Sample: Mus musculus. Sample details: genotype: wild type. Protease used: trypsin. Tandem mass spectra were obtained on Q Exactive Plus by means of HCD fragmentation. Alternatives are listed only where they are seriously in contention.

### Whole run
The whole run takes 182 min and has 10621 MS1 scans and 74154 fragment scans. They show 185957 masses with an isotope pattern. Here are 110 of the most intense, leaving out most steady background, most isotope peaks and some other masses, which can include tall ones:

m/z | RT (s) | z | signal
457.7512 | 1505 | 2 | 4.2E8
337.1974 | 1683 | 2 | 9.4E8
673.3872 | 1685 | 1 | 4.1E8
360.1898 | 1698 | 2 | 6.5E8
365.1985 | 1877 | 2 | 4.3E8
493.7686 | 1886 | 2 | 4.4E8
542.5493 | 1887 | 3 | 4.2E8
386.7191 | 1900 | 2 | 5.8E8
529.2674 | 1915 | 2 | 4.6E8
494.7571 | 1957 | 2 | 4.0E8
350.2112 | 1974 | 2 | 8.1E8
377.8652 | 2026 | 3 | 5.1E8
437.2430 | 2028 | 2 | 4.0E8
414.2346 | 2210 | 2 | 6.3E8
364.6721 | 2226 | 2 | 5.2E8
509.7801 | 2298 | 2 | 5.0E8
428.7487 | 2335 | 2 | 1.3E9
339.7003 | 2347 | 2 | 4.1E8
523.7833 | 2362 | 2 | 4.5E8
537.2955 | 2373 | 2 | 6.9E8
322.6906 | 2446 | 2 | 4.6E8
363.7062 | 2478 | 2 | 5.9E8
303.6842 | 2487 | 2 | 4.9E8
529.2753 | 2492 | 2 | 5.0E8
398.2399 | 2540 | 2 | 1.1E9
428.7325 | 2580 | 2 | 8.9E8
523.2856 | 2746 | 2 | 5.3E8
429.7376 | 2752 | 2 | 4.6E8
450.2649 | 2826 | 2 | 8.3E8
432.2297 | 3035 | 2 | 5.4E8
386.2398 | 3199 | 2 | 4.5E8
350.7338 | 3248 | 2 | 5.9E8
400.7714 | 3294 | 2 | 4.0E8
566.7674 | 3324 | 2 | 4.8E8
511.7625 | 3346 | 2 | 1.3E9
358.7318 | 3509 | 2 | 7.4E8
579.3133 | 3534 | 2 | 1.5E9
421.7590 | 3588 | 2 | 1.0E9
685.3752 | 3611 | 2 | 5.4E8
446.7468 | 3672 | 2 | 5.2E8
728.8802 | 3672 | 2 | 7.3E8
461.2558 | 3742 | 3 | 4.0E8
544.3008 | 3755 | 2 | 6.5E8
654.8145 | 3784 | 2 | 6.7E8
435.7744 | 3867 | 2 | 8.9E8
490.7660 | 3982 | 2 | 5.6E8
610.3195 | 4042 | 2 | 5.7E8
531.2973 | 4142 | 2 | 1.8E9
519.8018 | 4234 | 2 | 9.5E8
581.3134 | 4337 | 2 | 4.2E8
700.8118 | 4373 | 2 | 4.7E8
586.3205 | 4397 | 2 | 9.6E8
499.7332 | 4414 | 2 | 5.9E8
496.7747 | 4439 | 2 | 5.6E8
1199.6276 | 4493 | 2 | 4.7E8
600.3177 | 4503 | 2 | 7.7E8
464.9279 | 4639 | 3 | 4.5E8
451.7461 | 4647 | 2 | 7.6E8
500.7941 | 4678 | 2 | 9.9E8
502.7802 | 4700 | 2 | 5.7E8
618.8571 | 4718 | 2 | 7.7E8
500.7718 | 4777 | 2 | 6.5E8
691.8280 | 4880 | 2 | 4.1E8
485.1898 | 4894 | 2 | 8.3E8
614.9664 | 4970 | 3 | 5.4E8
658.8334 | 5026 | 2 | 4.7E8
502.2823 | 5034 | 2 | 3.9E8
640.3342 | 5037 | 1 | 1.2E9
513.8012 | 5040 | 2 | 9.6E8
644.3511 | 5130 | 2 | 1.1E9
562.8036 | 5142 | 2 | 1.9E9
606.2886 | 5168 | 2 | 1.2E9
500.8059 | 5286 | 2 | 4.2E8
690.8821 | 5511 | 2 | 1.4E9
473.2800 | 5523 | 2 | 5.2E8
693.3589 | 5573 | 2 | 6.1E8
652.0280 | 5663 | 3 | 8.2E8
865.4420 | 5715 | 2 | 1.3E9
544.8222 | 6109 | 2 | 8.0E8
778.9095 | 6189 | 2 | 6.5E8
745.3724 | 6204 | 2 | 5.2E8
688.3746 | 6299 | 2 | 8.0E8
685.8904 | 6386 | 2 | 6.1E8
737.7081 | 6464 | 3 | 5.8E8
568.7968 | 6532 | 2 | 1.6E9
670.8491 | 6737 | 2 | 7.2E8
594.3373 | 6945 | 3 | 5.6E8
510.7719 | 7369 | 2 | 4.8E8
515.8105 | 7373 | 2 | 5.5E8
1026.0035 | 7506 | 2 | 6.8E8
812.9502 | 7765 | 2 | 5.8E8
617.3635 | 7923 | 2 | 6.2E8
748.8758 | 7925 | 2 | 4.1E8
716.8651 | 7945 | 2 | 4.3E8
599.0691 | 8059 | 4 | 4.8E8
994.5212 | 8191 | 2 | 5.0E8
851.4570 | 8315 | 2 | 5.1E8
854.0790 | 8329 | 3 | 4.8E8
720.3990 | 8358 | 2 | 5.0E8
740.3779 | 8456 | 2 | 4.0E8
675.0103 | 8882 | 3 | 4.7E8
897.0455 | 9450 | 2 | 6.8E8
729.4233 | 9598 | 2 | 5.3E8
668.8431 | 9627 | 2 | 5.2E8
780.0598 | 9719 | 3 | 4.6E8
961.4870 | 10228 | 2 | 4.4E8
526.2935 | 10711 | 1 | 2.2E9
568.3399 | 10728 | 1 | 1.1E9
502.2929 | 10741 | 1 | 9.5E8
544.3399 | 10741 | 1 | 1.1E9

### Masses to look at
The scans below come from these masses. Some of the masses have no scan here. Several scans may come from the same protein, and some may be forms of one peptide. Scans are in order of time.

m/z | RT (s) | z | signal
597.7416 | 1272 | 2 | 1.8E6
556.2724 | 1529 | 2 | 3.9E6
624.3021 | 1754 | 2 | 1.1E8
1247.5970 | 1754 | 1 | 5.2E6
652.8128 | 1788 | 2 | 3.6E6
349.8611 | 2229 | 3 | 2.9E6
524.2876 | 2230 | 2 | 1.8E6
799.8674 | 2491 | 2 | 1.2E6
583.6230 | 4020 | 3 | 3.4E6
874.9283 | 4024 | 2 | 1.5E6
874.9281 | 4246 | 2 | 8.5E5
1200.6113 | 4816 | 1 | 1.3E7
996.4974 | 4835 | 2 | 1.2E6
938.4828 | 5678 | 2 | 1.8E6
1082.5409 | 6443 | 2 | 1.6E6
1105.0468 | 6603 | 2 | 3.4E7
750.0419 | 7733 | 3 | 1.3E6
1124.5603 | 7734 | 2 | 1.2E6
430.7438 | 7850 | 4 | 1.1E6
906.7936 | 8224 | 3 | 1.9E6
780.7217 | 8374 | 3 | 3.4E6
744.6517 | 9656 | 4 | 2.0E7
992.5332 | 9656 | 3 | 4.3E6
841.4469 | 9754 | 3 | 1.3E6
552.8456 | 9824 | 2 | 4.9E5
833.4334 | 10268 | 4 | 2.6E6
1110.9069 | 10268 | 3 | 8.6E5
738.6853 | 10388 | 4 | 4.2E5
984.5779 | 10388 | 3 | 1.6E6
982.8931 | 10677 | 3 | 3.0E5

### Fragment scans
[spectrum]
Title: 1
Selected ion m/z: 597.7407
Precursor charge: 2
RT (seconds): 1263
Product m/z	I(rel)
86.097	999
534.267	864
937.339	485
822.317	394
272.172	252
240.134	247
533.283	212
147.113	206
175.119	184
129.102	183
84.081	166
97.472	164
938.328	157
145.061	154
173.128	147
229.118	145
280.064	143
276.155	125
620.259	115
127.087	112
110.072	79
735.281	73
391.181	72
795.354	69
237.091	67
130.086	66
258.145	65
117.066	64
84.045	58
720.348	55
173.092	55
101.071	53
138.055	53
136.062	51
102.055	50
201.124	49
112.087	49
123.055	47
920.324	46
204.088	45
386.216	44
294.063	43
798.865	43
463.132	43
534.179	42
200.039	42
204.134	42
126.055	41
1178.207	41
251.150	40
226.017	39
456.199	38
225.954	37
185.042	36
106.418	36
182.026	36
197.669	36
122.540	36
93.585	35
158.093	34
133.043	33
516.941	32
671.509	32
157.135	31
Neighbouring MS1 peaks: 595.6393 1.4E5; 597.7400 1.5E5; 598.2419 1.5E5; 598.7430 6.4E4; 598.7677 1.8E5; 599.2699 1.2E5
Putative IDs: {"GSLDSDNDDEK": 0.99}
Source protein: a variant or close relative of Electrogenic sodium bicarbonate cotransporter 1 (Slc4a4, O88343)
Assigned peaks: y1 147.113, y2 276.155, y3 391.181, y5 620.259, y6 735.281, y7 822.317, y8 937.339, b2 145.061, b3 258.145, y1-H2O 129.102, y1-NH3 130.086, y8-NH3 920.324, b3-H2O 240.134, a2 117.066, internal-SL-CO 173.128, internal-SL 201.124, internal-LD 229.118, imm(E-H2O) 84.045, imm(K-NH3) 84.081, imm(L/I) 86.097, imm(E) 102.055

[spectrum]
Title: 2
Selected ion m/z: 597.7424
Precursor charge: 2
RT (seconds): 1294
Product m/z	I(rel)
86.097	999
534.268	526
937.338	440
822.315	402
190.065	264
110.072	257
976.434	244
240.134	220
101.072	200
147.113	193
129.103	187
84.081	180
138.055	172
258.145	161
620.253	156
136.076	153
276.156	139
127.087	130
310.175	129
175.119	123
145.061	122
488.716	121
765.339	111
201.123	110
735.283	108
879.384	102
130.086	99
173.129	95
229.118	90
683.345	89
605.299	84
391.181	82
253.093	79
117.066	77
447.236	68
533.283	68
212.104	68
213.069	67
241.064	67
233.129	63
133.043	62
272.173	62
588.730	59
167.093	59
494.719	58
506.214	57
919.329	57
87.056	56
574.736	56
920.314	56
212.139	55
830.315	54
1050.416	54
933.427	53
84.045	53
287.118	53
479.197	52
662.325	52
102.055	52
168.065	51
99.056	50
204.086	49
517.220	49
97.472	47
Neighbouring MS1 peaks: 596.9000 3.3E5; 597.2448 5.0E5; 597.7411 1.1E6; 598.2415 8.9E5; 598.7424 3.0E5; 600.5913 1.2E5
Same precursor as scan 1. Shared peaks include that scan's b3, y1, y2, y3, y5, y6, y7 and y8.
Putative IDs: {"GSLDSDNDDEK": 0.99}
Source protein: a variant or close relative of Electrogenic sodium bicarbonate cotransporter 1 (Slc4a4, O88343)
Assigned peaks: y1 147.113, y2 276.156, y3 391.181, y4 506.214, y5 620.253, y6 735.283, y7 822.315, y8 937.338, y9 1050.416, b2 145.061, b3 258.145, b9 919.329, y1-H2O 129.103, y1-NH3 130.086, y8-NH3 920.314, b3-H2O 240.134, a2 117.066, precursor-H2O²⁺ 588.730, internal-SL-CO 173.129, internal-SL 201.123, internal-LD 229.118, imm(E-H2O) 84.045, imm(K-NH3) 84.081, imm(L/I) 86.097, imm(N) 87.056, imm(E) 102.055

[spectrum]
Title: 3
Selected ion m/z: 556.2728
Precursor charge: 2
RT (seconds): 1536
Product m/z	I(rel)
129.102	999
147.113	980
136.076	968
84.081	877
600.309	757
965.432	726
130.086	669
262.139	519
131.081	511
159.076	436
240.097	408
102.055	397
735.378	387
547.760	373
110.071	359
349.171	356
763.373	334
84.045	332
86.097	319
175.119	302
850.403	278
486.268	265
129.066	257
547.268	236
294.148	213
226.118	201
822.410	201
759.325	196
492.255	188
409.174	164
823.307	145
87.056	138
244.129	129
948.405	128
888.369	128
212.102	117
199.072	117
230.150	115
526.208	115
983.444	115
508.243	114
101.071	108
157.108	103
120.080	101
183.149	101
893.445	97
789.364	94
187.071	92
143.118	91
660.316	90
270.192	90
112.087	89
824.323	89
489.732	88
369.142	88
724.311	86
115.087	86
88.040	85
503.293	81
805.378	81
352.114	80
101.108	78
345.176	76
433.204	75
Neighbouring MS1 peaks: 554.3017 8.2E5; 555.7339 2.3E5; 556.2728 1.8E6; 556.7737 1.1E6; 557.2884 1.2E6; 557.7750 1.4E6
Putative IDs: {"RISENYSDK": 0.99}
Source protein: Electrogenic sodium bicarbonate cotransporter 1 (Slc4a4, O88343)
Assigned peaks: y1 147.113, y2 262.139, y3 349.171, b2 270.192, b4 486.268, b5 600.309, b6 763.373, b7 850.403, b8 965.432, y1-H2O 129.102, y1-NH3 130.086, y2-H2O 244.129, b8-NH3 948.405, a6 735.378, a7 822.410, precursor-H2O²⁺ 547.268, precursor-NH3²⁺ 547.760, imm(E-H2O) 84.045, imm(K-NH3) 84.081, imm(L/I) 86.097, imm(N) 87.056, imm(D) 88.040, imm(K) 101.108, imm(E) 102.055, imm(R-NH3) 112.087, imm(Y) 136.076

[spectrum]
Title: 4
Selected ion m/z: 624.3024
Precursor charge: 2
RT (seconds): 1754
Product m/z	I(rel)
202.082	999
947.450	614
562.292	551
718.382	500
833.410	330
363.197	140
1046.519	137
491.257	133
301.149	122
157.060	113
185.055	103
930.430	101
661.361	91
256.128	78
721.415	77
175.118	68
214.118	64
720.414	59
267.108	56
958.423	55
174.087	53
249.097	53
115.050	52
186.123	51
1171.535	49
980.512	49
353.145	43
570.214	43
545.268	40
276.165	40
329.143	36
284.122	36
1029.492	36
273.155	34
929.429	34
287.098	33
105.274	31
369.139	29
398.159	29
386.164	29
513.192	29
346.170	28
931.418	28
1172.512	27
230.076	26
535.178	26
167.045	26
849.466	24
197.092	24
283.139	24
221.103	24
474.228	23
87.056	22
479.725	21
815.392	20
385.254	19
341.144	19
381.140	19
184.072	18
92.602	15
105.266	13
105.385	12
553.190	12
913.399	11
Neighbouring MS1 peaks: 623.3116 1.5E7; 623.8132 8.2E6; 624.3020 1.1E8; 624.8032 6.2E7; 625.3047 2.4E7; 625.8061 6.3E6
Putative IDs: {"SNVNDGVAQSTR": 0.99}
Source protein: Triosephosphate isomerase (Tpi1, P17751)
Assigned peaks: y1 175.118, y2 276.165, y3 363.197, y4 491.257, y5 562.292, y6 661.361, y7 718.382, y8 833.410, y9 947.450, y9²⁺ 474.228, y10 1046.519, b2 202.082, b3 301.149, y3-NH3 346.170, y5-NH3 545.268, y8-H2O 815.392, y9-NH3 930.430, y10-NH3 1029.492, b2-H2O 184.072, b2-NH3 185.055, b3-H2O 283.139, b3-NH3 284.122, b5-NH3 513.192, b6-NH3 570.214, a2 174.087, a3 273.155, internal-NV-CO 186.123, internal-NV 214.118, internal-ND 230.076, internal-NDG 287.098, internal-VND 329.143, internal-VNDG 386.164, imm(N) 87.056

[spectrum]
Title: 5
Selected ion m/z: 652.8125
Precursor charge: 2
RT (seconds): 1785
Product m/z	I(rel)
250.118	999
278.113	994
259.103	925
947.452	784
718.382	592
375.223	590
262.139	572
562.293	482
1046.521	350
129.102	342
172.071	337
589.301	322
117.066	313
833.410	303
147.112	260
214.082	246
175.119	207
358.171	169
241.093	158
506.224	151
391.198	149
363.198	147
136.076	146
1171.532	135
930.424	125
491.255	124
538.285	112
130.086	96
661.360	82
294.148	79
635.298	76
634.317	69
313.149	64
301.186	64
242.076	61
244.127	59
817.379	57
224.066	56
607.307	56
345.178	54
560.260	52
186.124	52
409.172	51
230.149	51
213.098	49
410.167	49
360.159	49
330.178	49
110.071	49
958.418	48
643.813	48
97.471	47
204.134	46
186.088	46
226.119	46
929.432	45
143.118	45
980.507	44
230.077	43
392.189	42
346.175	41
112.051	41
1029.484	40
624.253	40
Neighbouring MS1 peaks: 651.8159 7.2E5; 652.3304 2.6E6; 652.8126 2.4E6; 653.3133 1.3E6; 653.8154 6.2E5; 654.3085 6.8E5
Against scan 4, this peptide measures about 57.02 Da heavier. Recurring here: that scan's y3, y4, y5, y6, y7, y8, y9 and y10. Moved by the same mass: scan 4's b2 to 259.103, b3 to 358.171.
Putative IDs: {"[+57.0215]-SNVNDGVAQSTR": 0.70}
Source protein: Triosephosphate isomerase (Tpi1, P17751), if the peptide is right
Assigned peaks: y1 175.119, y3 363.198, y4 491.255, y5 562.293, y6 661.360, y7 718.382, y8 833.410, y9 947.452, y10 1046.521, b2 259.103, b3 358.171, y3-NH3 346.175, y9-NH3 930.424, b2-H2O 241.093, b2-NH3 242.076, a1 117.066, a3 330.178, precursor-H2O²⁺ 643.813, internal-ND 230.077

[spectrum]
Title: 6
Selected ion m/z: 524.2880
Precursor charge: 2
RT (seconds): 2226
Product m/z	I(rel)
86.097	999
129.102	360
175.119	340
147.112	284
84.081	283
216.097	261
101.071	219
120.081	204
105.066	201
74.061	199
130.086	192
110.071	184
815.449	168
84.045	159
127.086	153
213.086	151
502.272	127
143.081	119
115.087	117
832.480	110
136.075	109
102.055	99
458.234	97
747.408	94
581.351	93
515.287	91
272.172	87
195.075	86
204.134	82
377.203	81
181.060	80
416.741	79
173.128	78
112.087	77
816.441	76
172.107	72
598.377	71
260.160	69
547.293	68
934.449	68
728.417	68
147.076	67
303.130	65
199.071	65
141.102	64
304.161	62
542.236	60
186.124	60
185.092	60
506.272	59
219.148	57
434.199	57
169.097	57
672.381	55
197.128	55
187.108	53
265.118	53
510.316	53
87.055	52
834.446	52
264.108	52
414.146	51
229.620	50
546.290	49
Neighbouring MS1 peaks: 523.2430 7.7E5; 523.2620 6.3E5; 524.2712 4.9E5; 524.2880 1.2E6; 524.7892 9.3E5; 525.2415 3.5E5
Putative IDs: {"SQSFAVRPR": 0.99}
Source protein: Caskin-1 (Caskin1, Q6P9K8)
Assigned peaks: y1 175.119, y2 272.172, y5 598.377, y7 832.480, y7²⁺ 416.741, b2 216.097, b3 303.130, y4-NH3 510.316, y5-NH3 581.351, y6-NH3 728.417, y7-NH3 815.449, b2-NH3 199.071, precursor-H2O²⁺ 515.287, internal-QSFA 434.199, imm(Q-NH3) 84.045, imm(Q) 101.071, imm(R-NH3) 112.087, imm(F) 120.081

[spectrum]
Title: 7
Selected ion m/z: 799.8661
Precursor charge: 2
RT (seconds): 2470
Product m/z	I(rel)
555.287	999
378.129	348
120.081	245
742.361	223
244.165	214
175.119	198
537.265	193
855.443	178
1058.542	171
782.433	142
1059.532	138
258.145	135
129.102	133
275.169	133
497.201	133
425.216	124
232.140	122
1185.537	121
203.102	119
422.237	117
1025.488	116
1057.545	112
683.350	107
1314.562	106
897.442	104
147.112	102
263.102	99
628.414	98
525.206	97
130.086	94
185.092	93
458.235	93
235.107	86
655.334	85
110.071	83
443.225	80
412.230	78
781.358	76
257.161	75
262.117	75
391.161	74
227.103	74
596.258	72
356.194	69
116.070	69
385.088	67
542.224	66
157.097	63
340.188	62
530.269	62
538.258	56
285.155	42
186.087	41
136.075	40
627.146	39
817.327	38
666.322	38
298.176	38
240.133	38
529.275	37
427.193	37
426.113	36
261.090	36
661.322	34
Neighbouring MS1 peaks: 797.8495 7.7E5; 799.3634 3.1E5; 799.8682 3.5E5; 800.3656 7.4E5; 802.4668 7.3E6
Putative IDs: {"VGQEC[+57.0215]QDVQPPEGR": 0.99}
Source protein: Pleckstrin homology domain-containing family B member 1 (Plekhb1, Q9QYE9)
Assigned peaks: y1 175.119, y2 232.140, y4 458.235, y5 555.287, y6 683.350, y8 897.442, y9 1025.488, y10 1185.537, y11 1314.562, b2 157.097, b3 285.155, y5-NH3 538.258, y6-NH3 666.322, a2 129.102, a3 257.161, internal-VQPP 422.237

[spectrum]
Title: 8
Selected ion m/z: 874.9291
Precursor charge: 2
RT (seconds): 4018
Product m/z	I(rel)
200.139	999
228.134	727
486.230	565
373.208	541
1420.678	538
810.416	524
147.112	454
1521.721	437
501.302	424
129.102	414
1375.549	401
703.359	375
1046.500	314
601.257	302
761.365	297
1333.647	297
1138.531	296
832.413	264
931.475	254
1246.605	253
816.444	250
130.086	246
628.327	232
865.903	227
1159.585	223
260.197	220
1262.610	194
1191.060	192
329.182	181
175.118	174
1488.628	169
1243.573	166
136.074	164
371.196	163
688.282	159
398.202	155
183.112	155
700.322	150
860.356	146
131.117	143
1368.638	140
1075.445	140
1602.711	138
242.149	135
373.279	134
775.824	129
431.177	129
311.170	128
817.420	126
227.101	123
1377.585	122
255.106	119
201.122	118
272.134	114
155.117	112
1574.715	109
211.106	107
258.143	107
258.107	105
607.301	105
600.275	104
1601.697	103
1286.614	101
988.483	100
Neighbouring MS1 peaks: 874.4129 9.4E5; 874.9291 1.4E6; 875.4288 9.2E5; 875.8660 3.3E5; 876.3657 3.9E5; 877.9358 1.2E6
Putative IDs: {"NLTSSSLN[+0.9840]DISDKPEK": 0.99}
Source protein: Electrogenic sodium bicarbonate cotransporter 1 (Slc4a4, O88343)
Assigned peaks: y1 147.112, y3 373.208, y4 501.302, y7 816.444, y8 931.475, y10 1159.585, y11 1246.605, y12 1333.647, y13 1420.678, y14 1521.721, y14²⁺ 761.365, b2 228.134, b3 329.182, b7 703.359, b10 1046.500, y1-H2O 129.102, y1-NH3 130.086, y2-H2O 258.143, b2-NH3 211.106, b3-H2O 311.170, b4-H2O 398.202, a2 200.139, internal-SL-H2O 183.112, internal-SL 201.122, internal-PE 227.101, internal-SLN[+0.9840]D 431.177

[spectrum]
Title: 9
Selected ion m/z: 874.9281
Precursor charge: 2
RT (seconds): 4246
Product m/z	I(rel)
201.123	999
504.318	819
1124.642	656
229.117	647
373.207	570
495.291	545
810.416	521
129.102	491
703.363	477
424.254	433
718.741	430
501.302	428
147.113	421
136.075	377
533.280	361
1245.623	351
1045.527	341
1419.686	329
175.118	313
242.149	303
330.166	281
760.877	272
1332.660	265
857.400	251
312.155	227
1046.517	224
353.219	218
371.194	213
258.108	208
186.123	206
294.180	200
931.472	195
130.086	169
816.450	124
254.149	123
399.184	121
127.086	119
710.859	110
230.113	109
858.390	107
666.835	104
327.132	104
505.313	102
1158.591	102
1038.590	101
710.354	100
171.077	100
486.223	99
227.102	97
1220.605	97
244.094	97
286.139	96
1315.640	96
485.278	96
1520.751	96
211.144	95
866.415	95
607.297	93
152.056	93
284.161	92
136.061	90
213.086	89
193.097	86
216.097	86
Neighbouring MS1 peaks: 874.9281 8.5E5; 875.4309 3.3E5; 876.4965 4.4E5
The same precursor as scan 8, but 4 min later. A modification may sit on another residue here, which would move the fragments between the two sites. Recurring here: that scan's b10, y1, y3, y4, y7 and y8.
Putative IDs: {"N[+0.9840]LTSSSLNDISDKPEK": 0.95}
Source protein: Electrogenic sodium bicarbonate cotransporter 1 (Slc4a4, O88343)
Assigned peaks: y1 147.113, y3 373.207, y4 501.302, y6 703.363, y7 816.450, y8 931.472, y9 1045.527, y10 1158.591, y11 1245.623, y12 1332.660, y12²⁺ 666.835, y13 1419.686, y13²⁺ 710.354, y14 1520.751, y14²⁺ 760.877, b2 229.117, b3 330.166, b10 1046.517, y1-H2O 129.102, y1-NH3 130.086, y12-NH3 1315.640, b3-H2O 312.155, b4-H2O 399.184, b5-H2O 486.223, a2 201.123, precursor-NH3²⁺ 866.415, internal-PE 227.102, y13²⁺+i 710.859

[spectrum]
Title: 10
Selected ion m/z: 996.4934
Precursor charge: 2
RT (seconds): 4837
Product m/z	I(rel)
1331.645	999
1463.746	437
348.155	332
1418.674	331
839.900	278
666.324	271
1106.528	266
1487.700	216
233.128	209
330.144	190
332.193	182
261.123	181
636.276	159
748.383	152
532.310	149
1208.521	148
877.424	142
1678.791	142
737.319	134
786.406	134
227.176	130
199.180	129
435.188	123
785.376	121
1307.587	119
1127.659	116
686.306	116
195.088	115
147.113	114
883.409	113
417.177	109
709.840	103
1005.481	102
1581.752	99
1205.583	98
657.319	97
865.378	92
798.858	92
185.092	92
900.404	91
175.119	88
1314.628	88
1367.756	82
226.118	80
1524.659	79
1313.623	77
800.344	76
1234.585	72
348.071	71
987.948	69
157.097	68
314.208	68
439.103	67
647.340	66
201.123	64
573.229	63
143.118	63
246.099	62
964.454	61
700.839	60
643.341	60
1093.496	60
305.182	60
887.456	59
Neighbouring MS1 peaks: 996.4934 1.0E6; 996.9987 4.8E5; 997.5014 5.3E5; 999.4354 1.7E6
Putative IDs: {"LLSPYSPQTQETDSIGQK": 0.90}
Source protein: Disco-interacting protein 2 homolog B (Dip2b, Q3UH60)
Assigned peaks: y1 147.113, y3 332.193, y5 532.310, y6 647.340, y7 748.383, y8 877.424, y9 1005.481, y10 1106.528, y11 1234.585, y12 1331.645, y12²⁺ 666.324, y13 1418.674, y13²⁺ 709.840, y14 1581.752, y15 1678.791, y15²⁺ 839.900, y16²⁺ 883.409, b2 227.176, b3 314.208, y12-H2O 1313.623, y12-NH3 1314.628, y12-H2O²⁺ 657.319, y13-H2O²⁺ 700.839, b6-H2O 643.341, a2 199.180, internal-SP-CO 157.097, internal-SP 185.092, internal-LS 201.123, internal-PQ 226.118, internal-PY-CO 233.128, internal-PY 261.123, internal-SPY-H2O 330.144, internal-SPY 348.155, internal-SPYS 435.188
Probably mixed in: HGC[+57.0215]AFLVDEVQTGGGC[+57.0215]TGK [z=2] - b2 195.088, y3 305.182, y7 636.276, b6 686.306, y8 737.319, b7 785.376, y9 865.378, b8 900.404, y10 964.454, y11 1093.496, y12 1208.521, y13 1307.587

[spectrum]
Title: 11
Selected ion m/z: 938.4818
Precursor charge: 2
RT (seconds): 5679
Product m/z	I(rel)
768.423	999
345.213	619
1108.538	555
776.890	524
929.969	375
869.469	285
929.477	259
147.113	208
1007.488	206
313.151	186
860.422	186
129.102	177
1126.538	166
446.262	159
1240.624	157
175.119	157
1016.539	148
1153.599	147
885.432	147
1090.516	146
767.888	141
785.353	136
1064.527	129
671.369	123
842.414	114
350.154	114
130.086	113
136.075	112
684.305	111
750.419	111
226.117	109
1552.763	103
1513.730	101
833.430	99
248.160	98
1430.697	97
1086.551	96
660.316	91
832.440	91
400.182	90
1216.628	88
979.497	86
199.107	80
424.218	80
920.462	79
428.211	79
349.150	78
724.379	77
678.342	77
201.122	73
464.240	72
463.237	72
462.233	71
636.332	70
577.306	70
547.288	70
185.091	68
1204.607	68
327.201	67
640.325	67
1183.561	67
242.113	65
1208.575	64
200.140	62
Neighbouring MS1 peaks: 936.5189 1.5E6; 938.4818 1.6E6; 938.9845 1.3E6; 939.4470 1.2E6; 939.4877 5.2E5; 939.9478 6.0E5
Putative IDs: {"[-17.0265]-QVLPSGASHFTPPQTPTK": 0.99}
Source protein: Caskin-1 (Caskin1, Q6P9K8)
Assigned peaks: y1 147.113, y2 248.160, y3 345.213, y4 446.262, y6 671.369, y7 768.423, y8 869.469, y9 1016.539, y10 1153.599, y10²⁺ 577.306, y11 1240.624, y15 1552.763, y15²⁺ 776.890, y16²⁺ 833.430, b7 636.332, b9 860.422, b10 1007.488, b11 1108.538, b14 1430.697, y1-H2O 129.102, y1-NH3 130.086, y3-H2O 327.201, y7-H2O 750.419, y15-H2O²⁺ 767.888, b6-H2O 547.288, b9-H2O 842.414, b11-H2O 1090.516, b15-H2O 1513.730, a10 979.497, precursor-H2O²⁺ 929.477, precursor-NH3²⁺ 929.969, internal-PS 185.091, internal-TP 199.107, internal-PQ 226.117, internal-PSG 242.113, internal-PSGA 313.151, internal-PSGAS 400.182, internal-TPPQ 424.218, internal-QTPT 428.211

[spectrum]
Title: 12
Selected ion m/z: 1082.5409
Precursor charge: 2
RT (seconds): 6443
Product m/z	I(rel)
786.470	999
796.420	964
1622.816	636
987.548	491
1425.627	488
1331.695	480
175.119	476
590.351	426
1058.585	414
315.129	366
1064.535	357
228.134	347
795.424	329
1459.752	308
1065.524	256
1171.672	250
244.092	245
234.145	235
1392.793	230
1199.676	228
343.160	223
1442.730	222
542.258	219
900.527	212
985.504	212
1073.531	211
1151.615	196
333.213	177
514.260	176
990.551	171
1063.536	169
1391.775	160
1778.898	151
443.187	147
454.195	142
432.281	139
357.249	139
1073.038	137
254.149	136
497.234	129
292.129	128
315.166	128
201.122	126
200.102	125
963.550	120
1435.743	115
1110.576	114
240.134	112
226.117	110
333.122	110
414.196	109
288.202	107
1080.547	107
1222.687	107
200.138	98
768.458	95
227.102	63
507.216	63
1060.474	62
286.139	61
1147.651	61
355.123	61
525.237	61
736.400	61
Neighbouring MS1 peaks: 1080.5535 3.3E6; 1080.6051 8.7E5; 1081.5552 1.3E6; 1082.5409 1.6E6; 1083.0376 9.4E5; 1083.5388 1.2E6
Putative IDs: {"AQDAGVYQC[+57.0215]LASNPVGTVVSK": 0.99}
Source protein: Contactin-2 (Cntn2, Q61330)
Assigned peaks: y2 234.145, y3 333.213, y4 432.281, y6 590.351, y8 786.470, y9 900.527, y10 987.548, y11 1058.585, y12 1171.672, y13 1331.695, y14 1459.752, y15 1622.816, y17 1778.898, b2 200.102, b3 315.129, b5 443.187, b6 542.258, y8-H2O 768.458, y14-NH3 1442.730, b6-NH3 525.237, a6 514.260, precursor-H2O²⁺ 1073.531, internal-TV 201.122, internal-AGV 228.134, internal-QD 244.092, internal-PVG 254.149, internal-YQ 292.129, internal-DAGV 343.160

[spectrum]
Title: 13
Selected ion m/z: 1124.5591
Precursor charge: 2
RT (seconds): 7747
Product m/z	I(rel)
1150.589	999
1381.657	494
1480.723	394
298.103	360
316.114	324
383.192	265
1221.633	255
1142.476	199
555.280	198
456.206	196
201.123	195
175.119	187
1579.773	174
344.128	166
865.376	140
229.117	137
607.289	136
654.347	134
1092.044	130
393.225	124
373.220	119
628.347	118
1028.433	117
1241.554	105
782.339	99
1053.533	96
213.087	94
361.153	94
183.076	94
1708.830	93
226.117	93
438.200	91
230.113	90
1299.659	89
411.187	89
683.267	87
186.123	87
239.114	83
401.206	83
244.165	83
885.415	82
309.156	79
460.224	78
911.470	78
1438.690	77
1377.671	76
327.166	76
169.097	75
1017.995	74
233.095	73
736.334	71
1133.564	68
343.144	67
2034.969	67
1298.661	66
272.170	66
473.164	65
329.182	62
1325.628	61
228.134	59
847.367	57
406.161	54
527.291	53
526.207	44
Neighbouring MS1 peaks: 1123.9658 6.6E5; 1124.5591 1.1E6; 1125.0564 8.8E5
Putative IDs: {"NVPAGTEVVC[+57.0215]APPTAYIDFAR": 0.99}
Source protein: Triosephosphate isomerase (Tpi1, P17751)
Assigned peaks: y1 175.119, y3 393.225, y9 1053.533, y10 1150.589, y11 1221.633, y12 1381.657, y13 1480.723, y14 1579.773, y15 1708.830, y19 2034.969, y19²⁺ 1017.995, y10-NH3 1133.564, a2 186.123, internal-PAG 226.117, internal-AGT 230.113, internal-PAGT 327.166, internal-PAGTE 456.206, internal-PAGTEV 555.280

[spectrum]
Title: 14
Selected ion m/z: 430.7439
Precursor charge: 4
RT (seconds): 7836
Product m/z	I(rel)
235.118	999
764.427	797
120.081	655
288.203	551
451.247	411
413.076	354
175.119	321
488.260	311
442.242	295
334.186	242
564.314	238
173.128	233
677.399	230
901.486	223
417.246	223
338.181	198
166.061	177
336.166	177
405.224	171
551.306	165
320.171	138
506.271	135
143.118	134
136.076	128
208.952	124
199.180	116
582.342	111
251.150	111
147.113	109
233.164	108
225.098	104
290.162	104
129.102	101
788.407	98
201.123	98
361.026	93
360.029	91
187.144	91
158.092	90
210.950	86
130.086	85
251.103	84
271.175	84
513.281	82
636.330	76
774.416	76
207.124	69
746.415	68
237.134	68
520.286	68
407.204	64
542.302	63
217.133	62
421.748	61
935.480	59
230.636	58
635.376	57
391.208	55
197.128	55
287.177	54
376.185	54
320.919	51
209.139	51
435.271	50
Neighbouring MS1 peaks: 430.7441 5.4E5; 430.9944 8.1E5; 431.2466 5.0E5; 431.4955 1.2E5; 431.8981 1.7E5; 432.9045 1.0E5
Putative IDs: {"PHVATLSLHSLFELR": 0.99}
Source protein: Electrogenic sodium bicarbonate cotransporter 1 (Slc4a4, O88343)
Assigned peaks: y1 175.119, y2 288.203, y3 417.246, y4 564.314, y5 677.399, y6 764.427, y7 901.486, y7²⁺ 451.247, y9²⁺ 551.306, b2 235.118, b3 334.186, b4 405.224, b5 506.271, y1-NH3 158.092, y2-NH3 271.175, y6-H2O 746.415, y7-H2O²⁺ 442.242, y9-H2O²⁺ 542.302, b5-H2O 488.260, b10-H2O²⁺ 513.281, a2 207.124, internal-LS-CO 173.128, internal-LS 201.123, internal-HV-CO 209.139, internal-HS 225.098, internal-HV 237.134, internal-LH 251.150, internal-SLH-H2O 320.171, internal-SLH 338.181, imm(F) 120.081

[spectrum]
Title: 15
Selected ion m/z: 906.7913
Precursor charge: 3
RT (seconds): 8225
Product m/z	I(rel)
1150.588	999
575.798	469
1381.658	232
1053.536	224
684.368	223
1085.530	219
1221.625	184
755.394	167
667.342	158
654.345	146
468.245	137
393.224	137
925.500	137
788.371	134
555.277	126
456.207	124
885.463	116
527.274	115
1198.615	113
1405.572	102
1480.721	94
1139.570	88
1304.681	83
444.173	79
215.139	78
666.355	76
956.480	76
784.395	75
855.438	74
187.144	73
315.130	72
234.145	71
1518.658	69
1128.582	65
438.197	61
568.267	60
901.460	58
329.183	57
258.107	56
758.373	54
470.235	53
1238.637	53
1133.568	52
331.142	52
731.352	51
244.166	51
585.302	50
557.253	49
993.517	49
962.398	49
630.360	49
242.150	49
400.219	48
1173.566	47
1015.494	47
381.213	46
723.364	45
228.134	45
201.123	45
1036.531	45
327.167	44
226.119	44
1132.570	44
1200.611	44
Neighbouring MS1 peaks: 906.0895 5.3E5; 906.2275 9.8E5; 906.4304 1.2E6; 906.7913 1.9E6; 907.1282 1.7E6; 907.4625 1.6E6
Compared with scan 13, the neutral mass is about 470.25 Da heavier. The peaks in common include that scan's y3, y9, y10, y11, y12 and y13.
Putative IDs: {"TLNAANVPAGTEVVC[+57.0215]APPTAYIDFAR": 0.99}
Source protein: Triosephosphate isomerase (Tpi1, P17751)
Assigned peaks: y3 393.224, y6 784.395, y7 855.438, y8 956.480, y9 1053.536, y9²⁺ 527.274, y10 1150.588, y10²⁺ 575.798, y11 1221.625, y12 1381.658, y13 1480.721, b2 215.139, b3 329.183, b4 400.219, b6 585.302, b7 684.368, b12 1139.570, b13 1238.637, y8-NH3²⁺ 470.235, y10-H2O 1132.570, y10-NH3 1133.568, b6-NH3 568.267, b7-H2O 666.355, b7-NH3 667.342, a2 187.144, internal-PAG 226.119, internal-LN 228.134, internal-PAGT 327.167, internal-VC[+57.0215]A 331.142, internal-PAGTE 456.207, internal-PAGTEV 555.277

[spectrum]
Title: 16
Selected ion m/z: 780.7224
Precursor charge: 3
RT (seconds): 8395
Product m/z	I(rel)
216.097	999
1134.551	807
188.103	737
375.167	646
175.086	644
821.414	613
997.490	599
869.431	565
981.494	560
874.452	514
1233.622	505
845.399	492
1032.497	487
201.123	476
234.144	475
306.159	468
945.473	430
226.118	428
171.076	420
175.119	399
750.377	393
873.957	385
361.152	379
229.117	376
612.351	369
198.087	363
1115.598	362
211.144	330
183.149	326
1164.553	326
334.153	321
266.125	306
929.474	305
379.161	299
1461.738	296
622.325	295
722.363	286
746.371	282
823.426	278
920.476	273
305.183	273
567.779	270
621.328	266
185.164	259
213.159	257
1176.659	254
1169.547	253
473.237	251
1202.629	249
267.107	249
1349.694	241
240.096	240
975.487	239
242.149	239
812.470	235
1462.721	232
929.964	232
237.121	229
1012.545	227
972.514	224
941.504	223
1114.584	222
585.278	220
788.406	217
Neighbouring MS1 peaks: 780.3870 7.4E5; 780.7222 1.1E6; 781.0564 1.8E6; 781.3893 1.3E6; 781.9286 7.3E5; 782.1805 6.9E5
Putative IDs: {"NTYSQTALDIVHQFTTSQASK": 0.99}
Source protein: Caskin-1 (Caskin1, Q6P9K8)
Assigned peaks: y2 234.144, y3 305.183, y6 621.328, y7 722.363, y8 869.431, y9 997.490, y10 1134.551, y10²⁺ 567.779, y11 1233.622, y13 1461.738, y15²⁺ 823.426, y16²⁺ 873.957, y18²⁺ 981.494, b2 216.097, b3 379.161, y17-NH3²⁺ 929.474, b2-H2O 198.087, b3-H2O 361.152, b17-H2O²⁺ 945.473, a2 188.103, y16²⁺+i 874.452

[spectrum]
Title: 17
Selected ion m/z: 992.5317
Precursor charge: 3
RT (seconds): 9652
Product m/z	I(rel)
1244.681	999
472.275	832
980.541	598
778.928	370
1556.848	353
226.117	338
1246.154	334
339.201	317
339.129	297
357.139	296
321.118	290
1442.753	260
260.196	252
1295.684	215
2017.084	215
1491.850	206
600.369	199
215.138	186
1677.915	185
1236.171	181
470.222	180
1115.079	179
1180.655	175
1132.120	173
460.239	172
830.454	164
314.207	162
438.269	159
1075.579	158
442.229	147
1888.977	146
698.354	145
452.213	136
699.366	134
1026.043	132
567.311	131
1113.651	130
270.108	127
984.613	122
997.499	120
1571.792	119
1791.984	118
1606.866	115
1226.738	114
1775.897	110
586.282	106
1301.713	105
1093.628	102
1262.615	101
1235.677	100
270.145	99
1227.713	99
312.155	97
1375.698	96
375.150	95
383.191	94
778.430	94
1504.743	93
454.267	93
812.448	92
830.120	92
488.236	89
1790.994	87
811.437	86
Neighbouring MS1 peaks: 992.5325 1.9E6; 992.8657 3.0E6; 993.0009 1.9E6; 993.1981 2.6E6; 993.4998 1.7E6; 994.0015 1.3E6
Putative IDs: {"EASSLPQLVEMIADHQIETGLLKPDLK": 0.99}
Source protein: Electrogenic sodium bicarbonate cotransporter 1 (Slc4a4, O88343)
Assigned peaks: y2 260.196, y4 472.275, y5 600.369, y9 984.613, y10 1113.651, y11 1226.738, y13 1491.850, y14 1606.866, y15 1677.915, y16 1790.994, y18²⁺ 1026.043, y19²⁺ 1075.579, y20²⁺ 1132.120, y22²⁺ 1244.681, b4 375.150, b5 488.236, y4-H2O 454.267, y15-H2O²⁺ 830.454, y22-H2O²⁺ 1235.677, y22-NH3²⁺ 1236.171, b3-H2O 270.108, b4-H2O 357.139, b5-H2O 470.222, a5 460.239, internal-PQ 226.117, internal-LPQ 339.201, internal-PQLV 438.269, internal-PQLVE 567.311, internal-PQLVEM 698.354, y16+i 1791.984

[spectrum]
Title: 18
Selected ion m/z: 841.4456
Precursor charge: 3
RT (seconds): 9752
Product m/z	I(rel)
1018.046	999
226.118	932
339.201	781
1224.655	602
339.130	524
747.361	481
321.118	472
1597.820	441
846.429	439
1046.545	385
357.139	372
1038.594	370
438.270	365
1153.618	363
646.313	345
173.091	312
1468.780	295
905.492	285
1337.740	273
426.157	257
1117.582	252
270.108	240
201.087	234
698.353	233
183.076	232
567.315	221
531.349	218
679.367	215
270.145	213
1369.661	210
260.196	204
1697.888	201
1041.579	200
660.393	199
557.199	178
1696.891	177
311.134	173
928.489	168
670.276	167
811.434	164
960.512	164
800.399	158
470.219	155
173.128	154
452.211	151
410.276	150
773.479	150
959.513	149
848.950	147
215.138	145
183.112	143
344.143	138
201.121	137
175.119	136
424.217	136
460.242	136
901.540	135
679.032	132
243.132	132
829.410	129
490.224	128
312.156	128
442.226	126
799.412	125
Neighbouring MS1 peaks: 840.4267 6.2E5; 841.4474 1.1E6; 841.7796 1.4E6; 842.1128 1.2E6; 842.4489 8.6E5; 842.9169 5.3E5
Relative to scan 17, this peptide measures about 453.26 Da lighter. Recurring here: scan 17's y2. Shifted by that mass: scan 17's y9 to 531.349 (y5 here), y10 to 660.393 (y6 here), y11 to 773.479 (y7 here), y13 to 1038.594 (y9 here), y14 to 1153.618 (y10 here).
Putative IDs: {"EASSLPQLVEMIADHQIETGLLK": 0.99}
Source protein: Electrogenic sodium bicarbonate cotransporter 1 (Slc4a4, O88343)
Assigned peaks: y2 260.196, y5 531.349, y6 660.393, y7 773.479, y8 901.540, y9 1038.594, y10 1153.618, y11 1224.655, y12 1337.740, y13 1468.780, y14 1597.820, y14²⁺ 799.412, y15 1696.891, y15²⁺ 848.950, y16²⁺ 905.492, y18²⁺ 1018.046, b2 201.087, y17-H2O²⁺ 960.512, b2-H2O 183.076, b3-H2O 270.108, b4-H2O 357.139, b5-H2O 470.219, a2 173.091, internal-LPQ 339.201, internal-PQLV 438.270, internal-PQLVE 567.315, internal-PQLVEM 698.353, y15+i 1697.888

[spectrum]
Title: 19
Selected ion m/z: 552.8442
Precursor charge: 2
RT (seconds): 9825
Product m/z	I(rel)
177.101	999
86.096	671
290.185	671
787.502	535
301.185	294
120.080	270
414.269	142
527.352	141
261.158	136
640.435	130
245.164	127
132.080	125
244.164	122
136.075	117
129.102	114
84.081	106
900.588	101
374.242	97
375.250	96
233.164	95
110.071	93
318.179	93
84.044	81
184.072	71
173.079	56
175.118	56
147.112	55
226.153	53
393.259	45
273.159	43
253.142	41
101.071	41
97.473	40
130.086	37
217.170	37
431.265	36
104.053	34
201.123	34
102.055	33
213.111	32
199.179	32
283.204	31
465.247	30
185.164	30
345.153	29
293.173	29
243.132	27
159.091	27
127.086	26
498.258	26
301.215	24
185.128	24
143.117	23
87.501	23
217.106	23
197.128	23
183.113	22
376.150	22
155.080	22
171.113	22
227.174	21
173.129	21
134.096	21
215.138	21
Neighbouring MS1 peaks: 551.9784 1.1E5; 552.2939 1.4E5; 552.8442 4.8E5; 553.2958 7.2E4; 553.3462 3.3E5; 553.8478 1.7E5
Putative IDs: {"[+57.0215]-FLFILLGPK": 0.85}
Source protein: Electrogenic sodium bicarbonate cotransporter 1 (Slc4a4, O88343)
Assigned peaks: y1 147.112, y2 244.164, y3 301.185, y4 414.269, y5 527.352, y6 640.435, y7 787.502, y8 900.588, b2 318.179, b3 465.247, y1-H2O 129.102, y1-NH3 130.086, y2-H2O 226.153, a1 177.101, a2 290.185, internal-GP-CO 127.086, internal-LG-CO 143.117, internal-GP 155.080, internal-LG 171.113, internal-IL-CO 199.179, internal-IL 227.174, internal-LF-CO 233.164, internal-LF 261.158, internal-LFI 374.242, imm(K-NH3) 84.081, imm(L/I) 86.096, imm(F) 120.080

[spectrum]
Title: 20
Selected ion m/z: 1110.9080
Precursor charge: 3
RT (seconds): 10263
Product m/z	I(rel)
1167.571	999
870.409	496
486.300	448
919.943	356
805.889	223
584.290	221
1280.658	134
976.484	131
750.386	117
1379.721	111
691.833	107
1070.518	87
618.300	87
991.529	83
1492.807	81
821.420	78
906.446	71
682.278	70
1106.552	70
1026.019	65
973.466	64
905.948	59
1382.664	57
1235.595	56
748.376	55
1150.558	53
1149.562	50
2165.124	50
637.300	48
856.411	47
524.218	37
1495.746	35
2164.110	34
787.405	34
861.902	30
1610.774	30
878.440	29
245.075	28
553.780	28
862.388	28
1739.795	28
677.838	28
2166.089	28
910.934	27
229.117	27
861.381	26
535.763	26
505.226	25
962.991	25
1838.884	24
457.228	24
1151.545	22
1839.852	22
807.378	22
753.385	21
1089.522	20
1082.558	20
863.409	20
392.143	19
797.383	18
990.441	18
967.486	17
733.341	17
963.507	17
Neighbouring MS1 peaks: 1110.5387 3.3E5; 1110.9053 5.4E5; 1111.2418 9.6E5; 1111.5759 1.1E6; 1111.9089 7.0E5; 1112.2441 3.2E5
Putative IDs: {"DRHDLIAGIDEFLDEVIVLPPGEWDPTIR": 0.99}
Source protein: Electrogenic sodium bicarbonate cotransporter 1 (Slc4a4, O88343)
Assigned peaks: y4 486.300, y6 787.405, y8 973.466, y9 1070.518, y9²⁺ 535.763, y10 1167.571, y10²⁺ 584.290, y11 1280.658, y12 1379.721, y13 1492.807, b4 524.218, b5 637.300, b6 750.386, b7 821.420, b8 878.440, b9 991.529, b10 1106.552, b10²⁺ 553.780, b11 1235.595, b11²⁺ 618.300, b12 1382.664, b12²⁺ 691.833, b13 1495.746, b13²⁺ 748.376, b14 1610.774, b14²⁺ 805.889, b15²⁺ 870.409, b16 1838.884, b16²⁺ 919.943, b17²⁺ 976.484, b18²⁺ 1026.019, b19 2164.110, b19²⁺ 1082.558, y10-H2O 1149.562, b10-NH3 1089.522, b14-NH3²⁺ 797.383, b15-NH3²⁺ 861.902, b16-H2O²⁺ 910.934, b17-H2O²⁺ 967.486, internal-DL 229.117, internal-DE 245.075, internal-DEF 392.143, internal-LDEV 457.228, internal-IDEF 505.226, internal-PPGEWD 682.278, y10-H2O+i 1150.558, b19+i 2165.124

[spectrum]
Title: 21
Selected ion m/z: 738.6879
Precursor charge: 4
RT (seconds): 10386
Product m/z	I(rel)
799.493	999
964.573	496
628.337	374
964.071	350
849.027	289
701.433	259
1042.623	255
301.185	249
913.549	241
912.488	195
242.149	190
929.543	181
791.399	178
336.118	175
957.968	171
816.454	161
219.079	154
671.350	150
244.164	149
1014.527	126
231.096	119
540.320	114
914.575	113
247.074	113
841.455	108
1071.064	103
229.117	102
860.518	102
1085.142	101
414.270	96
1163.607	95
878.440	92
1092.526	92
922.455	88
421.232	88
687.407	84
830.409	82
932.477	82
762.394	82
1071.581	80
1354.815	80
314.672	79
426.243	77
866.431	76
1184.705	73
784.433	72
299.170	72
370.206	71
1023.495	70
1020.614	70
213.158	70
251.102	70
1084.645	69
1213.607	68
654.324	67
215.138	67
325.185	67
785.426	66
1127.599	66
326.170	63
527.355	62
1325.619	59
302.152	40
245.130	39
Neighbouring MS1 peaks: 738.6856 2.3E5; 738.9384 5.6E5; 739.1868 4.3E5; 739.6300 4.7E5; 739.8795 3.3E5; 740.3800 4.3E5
Relative to scan 19, this peptide measures about 1847.05 Da heavier. Shared peaks include that scan's y2, y3, y4 and y5.
Putative IDs: {"LQQAVMLGALTEVPVPTRFLFILLGPK": 0.99}
Source protein: Electrogenic sodium bicarbonate cotransporter 1 (Slc4a4, O88343)
Assigned peaks: y2 244.164, y3 301.185, y4 414.270, y5 527.355, y12²⁺ 701.433, y14²⁺ 799.493, y15²⁺ 849.027, y16²⁺ 913.549, y17²⁺ 964.071, y18²⁺ 1020.614, y20²⁺ 1084.645, b2 242.149, b3 370.206, b5 540.320, b6 671.350, b7 784.433, b8 841.455, b9 912.488, b6-NH3 654.324, internal-LT 215.138, internal-EV 229.117, internal-TE 231.096, internal-ML 245.130, internal-QAV 299.170, internal-AVM 302.152, internal-EVP 326.170, y17²⁺+i 964.573, y20²⁺+i 1085.142

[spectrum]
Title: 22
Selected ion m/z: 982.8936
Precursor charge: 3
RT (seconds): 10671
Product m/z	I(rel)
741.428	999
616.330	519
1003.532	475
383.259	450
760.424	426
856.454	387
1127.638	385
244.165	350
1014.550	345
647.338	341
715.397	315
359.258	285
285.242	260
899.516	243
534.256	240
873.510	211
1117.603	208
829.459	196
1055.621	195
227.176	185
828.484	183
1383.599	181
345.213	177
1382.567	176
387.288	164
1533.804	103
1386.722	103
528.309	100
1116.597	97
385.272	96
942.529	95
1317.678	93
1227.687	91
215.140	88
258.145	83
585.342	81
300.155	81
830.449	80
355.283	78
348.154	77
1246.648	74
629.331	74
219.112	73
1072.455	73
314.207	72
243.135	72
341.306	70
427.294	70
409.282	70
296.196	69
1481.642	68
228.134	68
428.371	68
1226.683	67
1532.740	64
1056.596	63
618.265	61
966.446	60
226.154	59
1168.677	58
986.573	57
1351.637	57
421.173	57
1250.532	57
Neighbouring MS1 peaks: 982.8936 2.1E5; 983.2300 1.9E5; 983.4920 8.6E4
Putative IDs: {"LISDFAIILSILIFC[+57.0215]VIDALVGVDTPK as its M+1 isotope": 0.99}
Source protein: Electrogenic sodium bicarbonate cotransporter 1 (Slc4a4, O88343)
Assigned peaks: y2 244.165, y3 345.213, y6 616.330, y7 715.397, y8 828.484, y9 899.516, y10 1014.550, y11 1127.638, y12 1226.683, y13 1386.722, y14 1533.804, b2 227.176, b3 314.207, b6 647.338, b7 760.424, b8 873.510, y2-H2O 226.154, y6-NH3²⁺ 300.155, b3-H2O 296.196, b6-H2O 629.331, b10-H2O 1055.621, b11-H2O 1168.677, internal-FA 219.112, internal-SDFA 421.173, internal-IILS 427.294, y12+i 1227.687

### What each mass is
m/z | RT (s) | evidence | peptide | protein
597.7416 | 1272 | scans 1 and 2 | GSLDSDNDDEK | a variant or close relative of Slc4a4
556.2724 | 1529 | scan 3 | RISENYSDK | Slc4a4
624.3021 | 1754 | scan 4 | SNVNDGVAQSTR | Tpi1
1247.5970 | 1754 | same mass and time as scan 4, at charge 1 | SNVNDGVAQSTR | Tpi1
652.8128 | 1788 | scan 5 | [+57.0215]-SNVNDGVAQSTR (uncertain) | Tpi1, if the peptide is right
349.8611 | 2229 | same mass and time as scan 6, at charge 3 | SQSFAVRPR | Caskin1
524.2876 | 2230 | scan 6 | SQSFAVRPR | Caskin1
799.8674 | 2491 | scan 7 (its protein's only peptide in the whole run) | VGQEC[+57.0215]QDVQPPEGR | Plekhb1 (rests on one peptide)
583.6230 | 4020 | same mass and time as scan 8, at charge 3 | NLTSSSLN[+0.9840]DISDKPEK | Slc4a4
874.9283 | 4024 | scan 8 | NLTSSSLN[+0.9840]DISDKPEK | Slc4a4
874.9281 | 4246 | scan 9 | N[+0.9840]LTSSSLNDISDKPEK | Slc4a4
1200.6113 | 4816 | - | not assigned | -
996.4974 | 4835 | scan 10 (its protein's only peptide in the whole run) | LLSPYSPQTQETDSIGQK | Dip2b (rests on one peptide)
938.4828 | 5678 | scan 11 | [-17.0265]-QVLPSGASHFTPPQTPTK | Caskin1
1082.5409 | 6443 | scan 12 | AQDAGVYQC[+57.0215]LASNPVGTVVSK | Cntn2
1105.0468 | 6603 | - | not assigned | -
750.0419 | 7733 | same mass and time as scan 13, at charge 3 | NVPAGTEVVC[+57.0215]APPTAYIDFAR | Tpi1
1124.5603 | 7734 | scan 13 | NVPAGTEVVC[+57.0215]APPTAYIDFAR | Tpi1
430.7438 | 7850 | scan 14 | PHVATLSLHSLFELR | Slc4a4
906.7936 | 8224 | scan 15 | TLNAANVPAGTEVVC[+57.0215]APPTAYIDFAR | Tpi1
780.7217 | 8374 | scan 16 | NTYSQTALDIVHQFTTSQASK | Caskin1
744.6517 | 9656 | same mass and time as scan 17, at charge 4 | EASSLPQLVEMIADHQIETGLLKPDLK | Slc4a4
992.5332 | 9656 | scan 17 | EASSLPQLVEMIADHQIETGLLKPDLK | Slc4a4
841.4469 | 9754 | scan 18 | EASSLPQLVEMIADHQIETGLLK | Slc4a4
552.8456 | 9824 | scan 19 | [+57.0215]-FLFILLGPK | Slc4a4
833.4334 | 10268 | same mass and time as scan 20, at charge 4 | DRHDLIAGIDEFLDEVIVLPPGEWDPTIR | Slc4a4
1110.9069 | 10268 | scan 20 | DRHDLIAGIDEFLDEVIVLPPGEWDPTIR | Slc4a4
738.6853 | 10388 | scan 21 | LQQAVMLGALTEVPVPTRFLFILLGPK | Slc4a4
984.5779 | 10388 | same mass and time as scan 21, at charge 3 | LQQAVMLGALTEVPVPTRFLFILLGPK | Slc4a4
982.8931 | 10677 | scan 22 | LISDFAIILSILIFC[+57.0215]VIDALVGVDTPK as its M+1 isotope | Slc4a4

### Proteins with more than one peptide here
- Scans 1, 2, 3, 8, 9, 14, 17, 18, 19, 20, 21 and 22: 10 peptides of Electrogenic sodium bicarbonate cotransporter 1 (Slc4a4, O88343) or of its close relatives.
- Scans 4, 13 and 15: 3 peptides of Triosephosphate isomerase (Tpi1, P17751). These scans cover residues 28-53 and 195-206 of its 249 residues. Scan 5 may belong here too.
- Scans 6, 11 and 16: 3 peptides of Caskin-1 (Caskin1, Q6P9K8). These scans cover residues 251-271, 769-786 and 935-943 of its 1431 residues.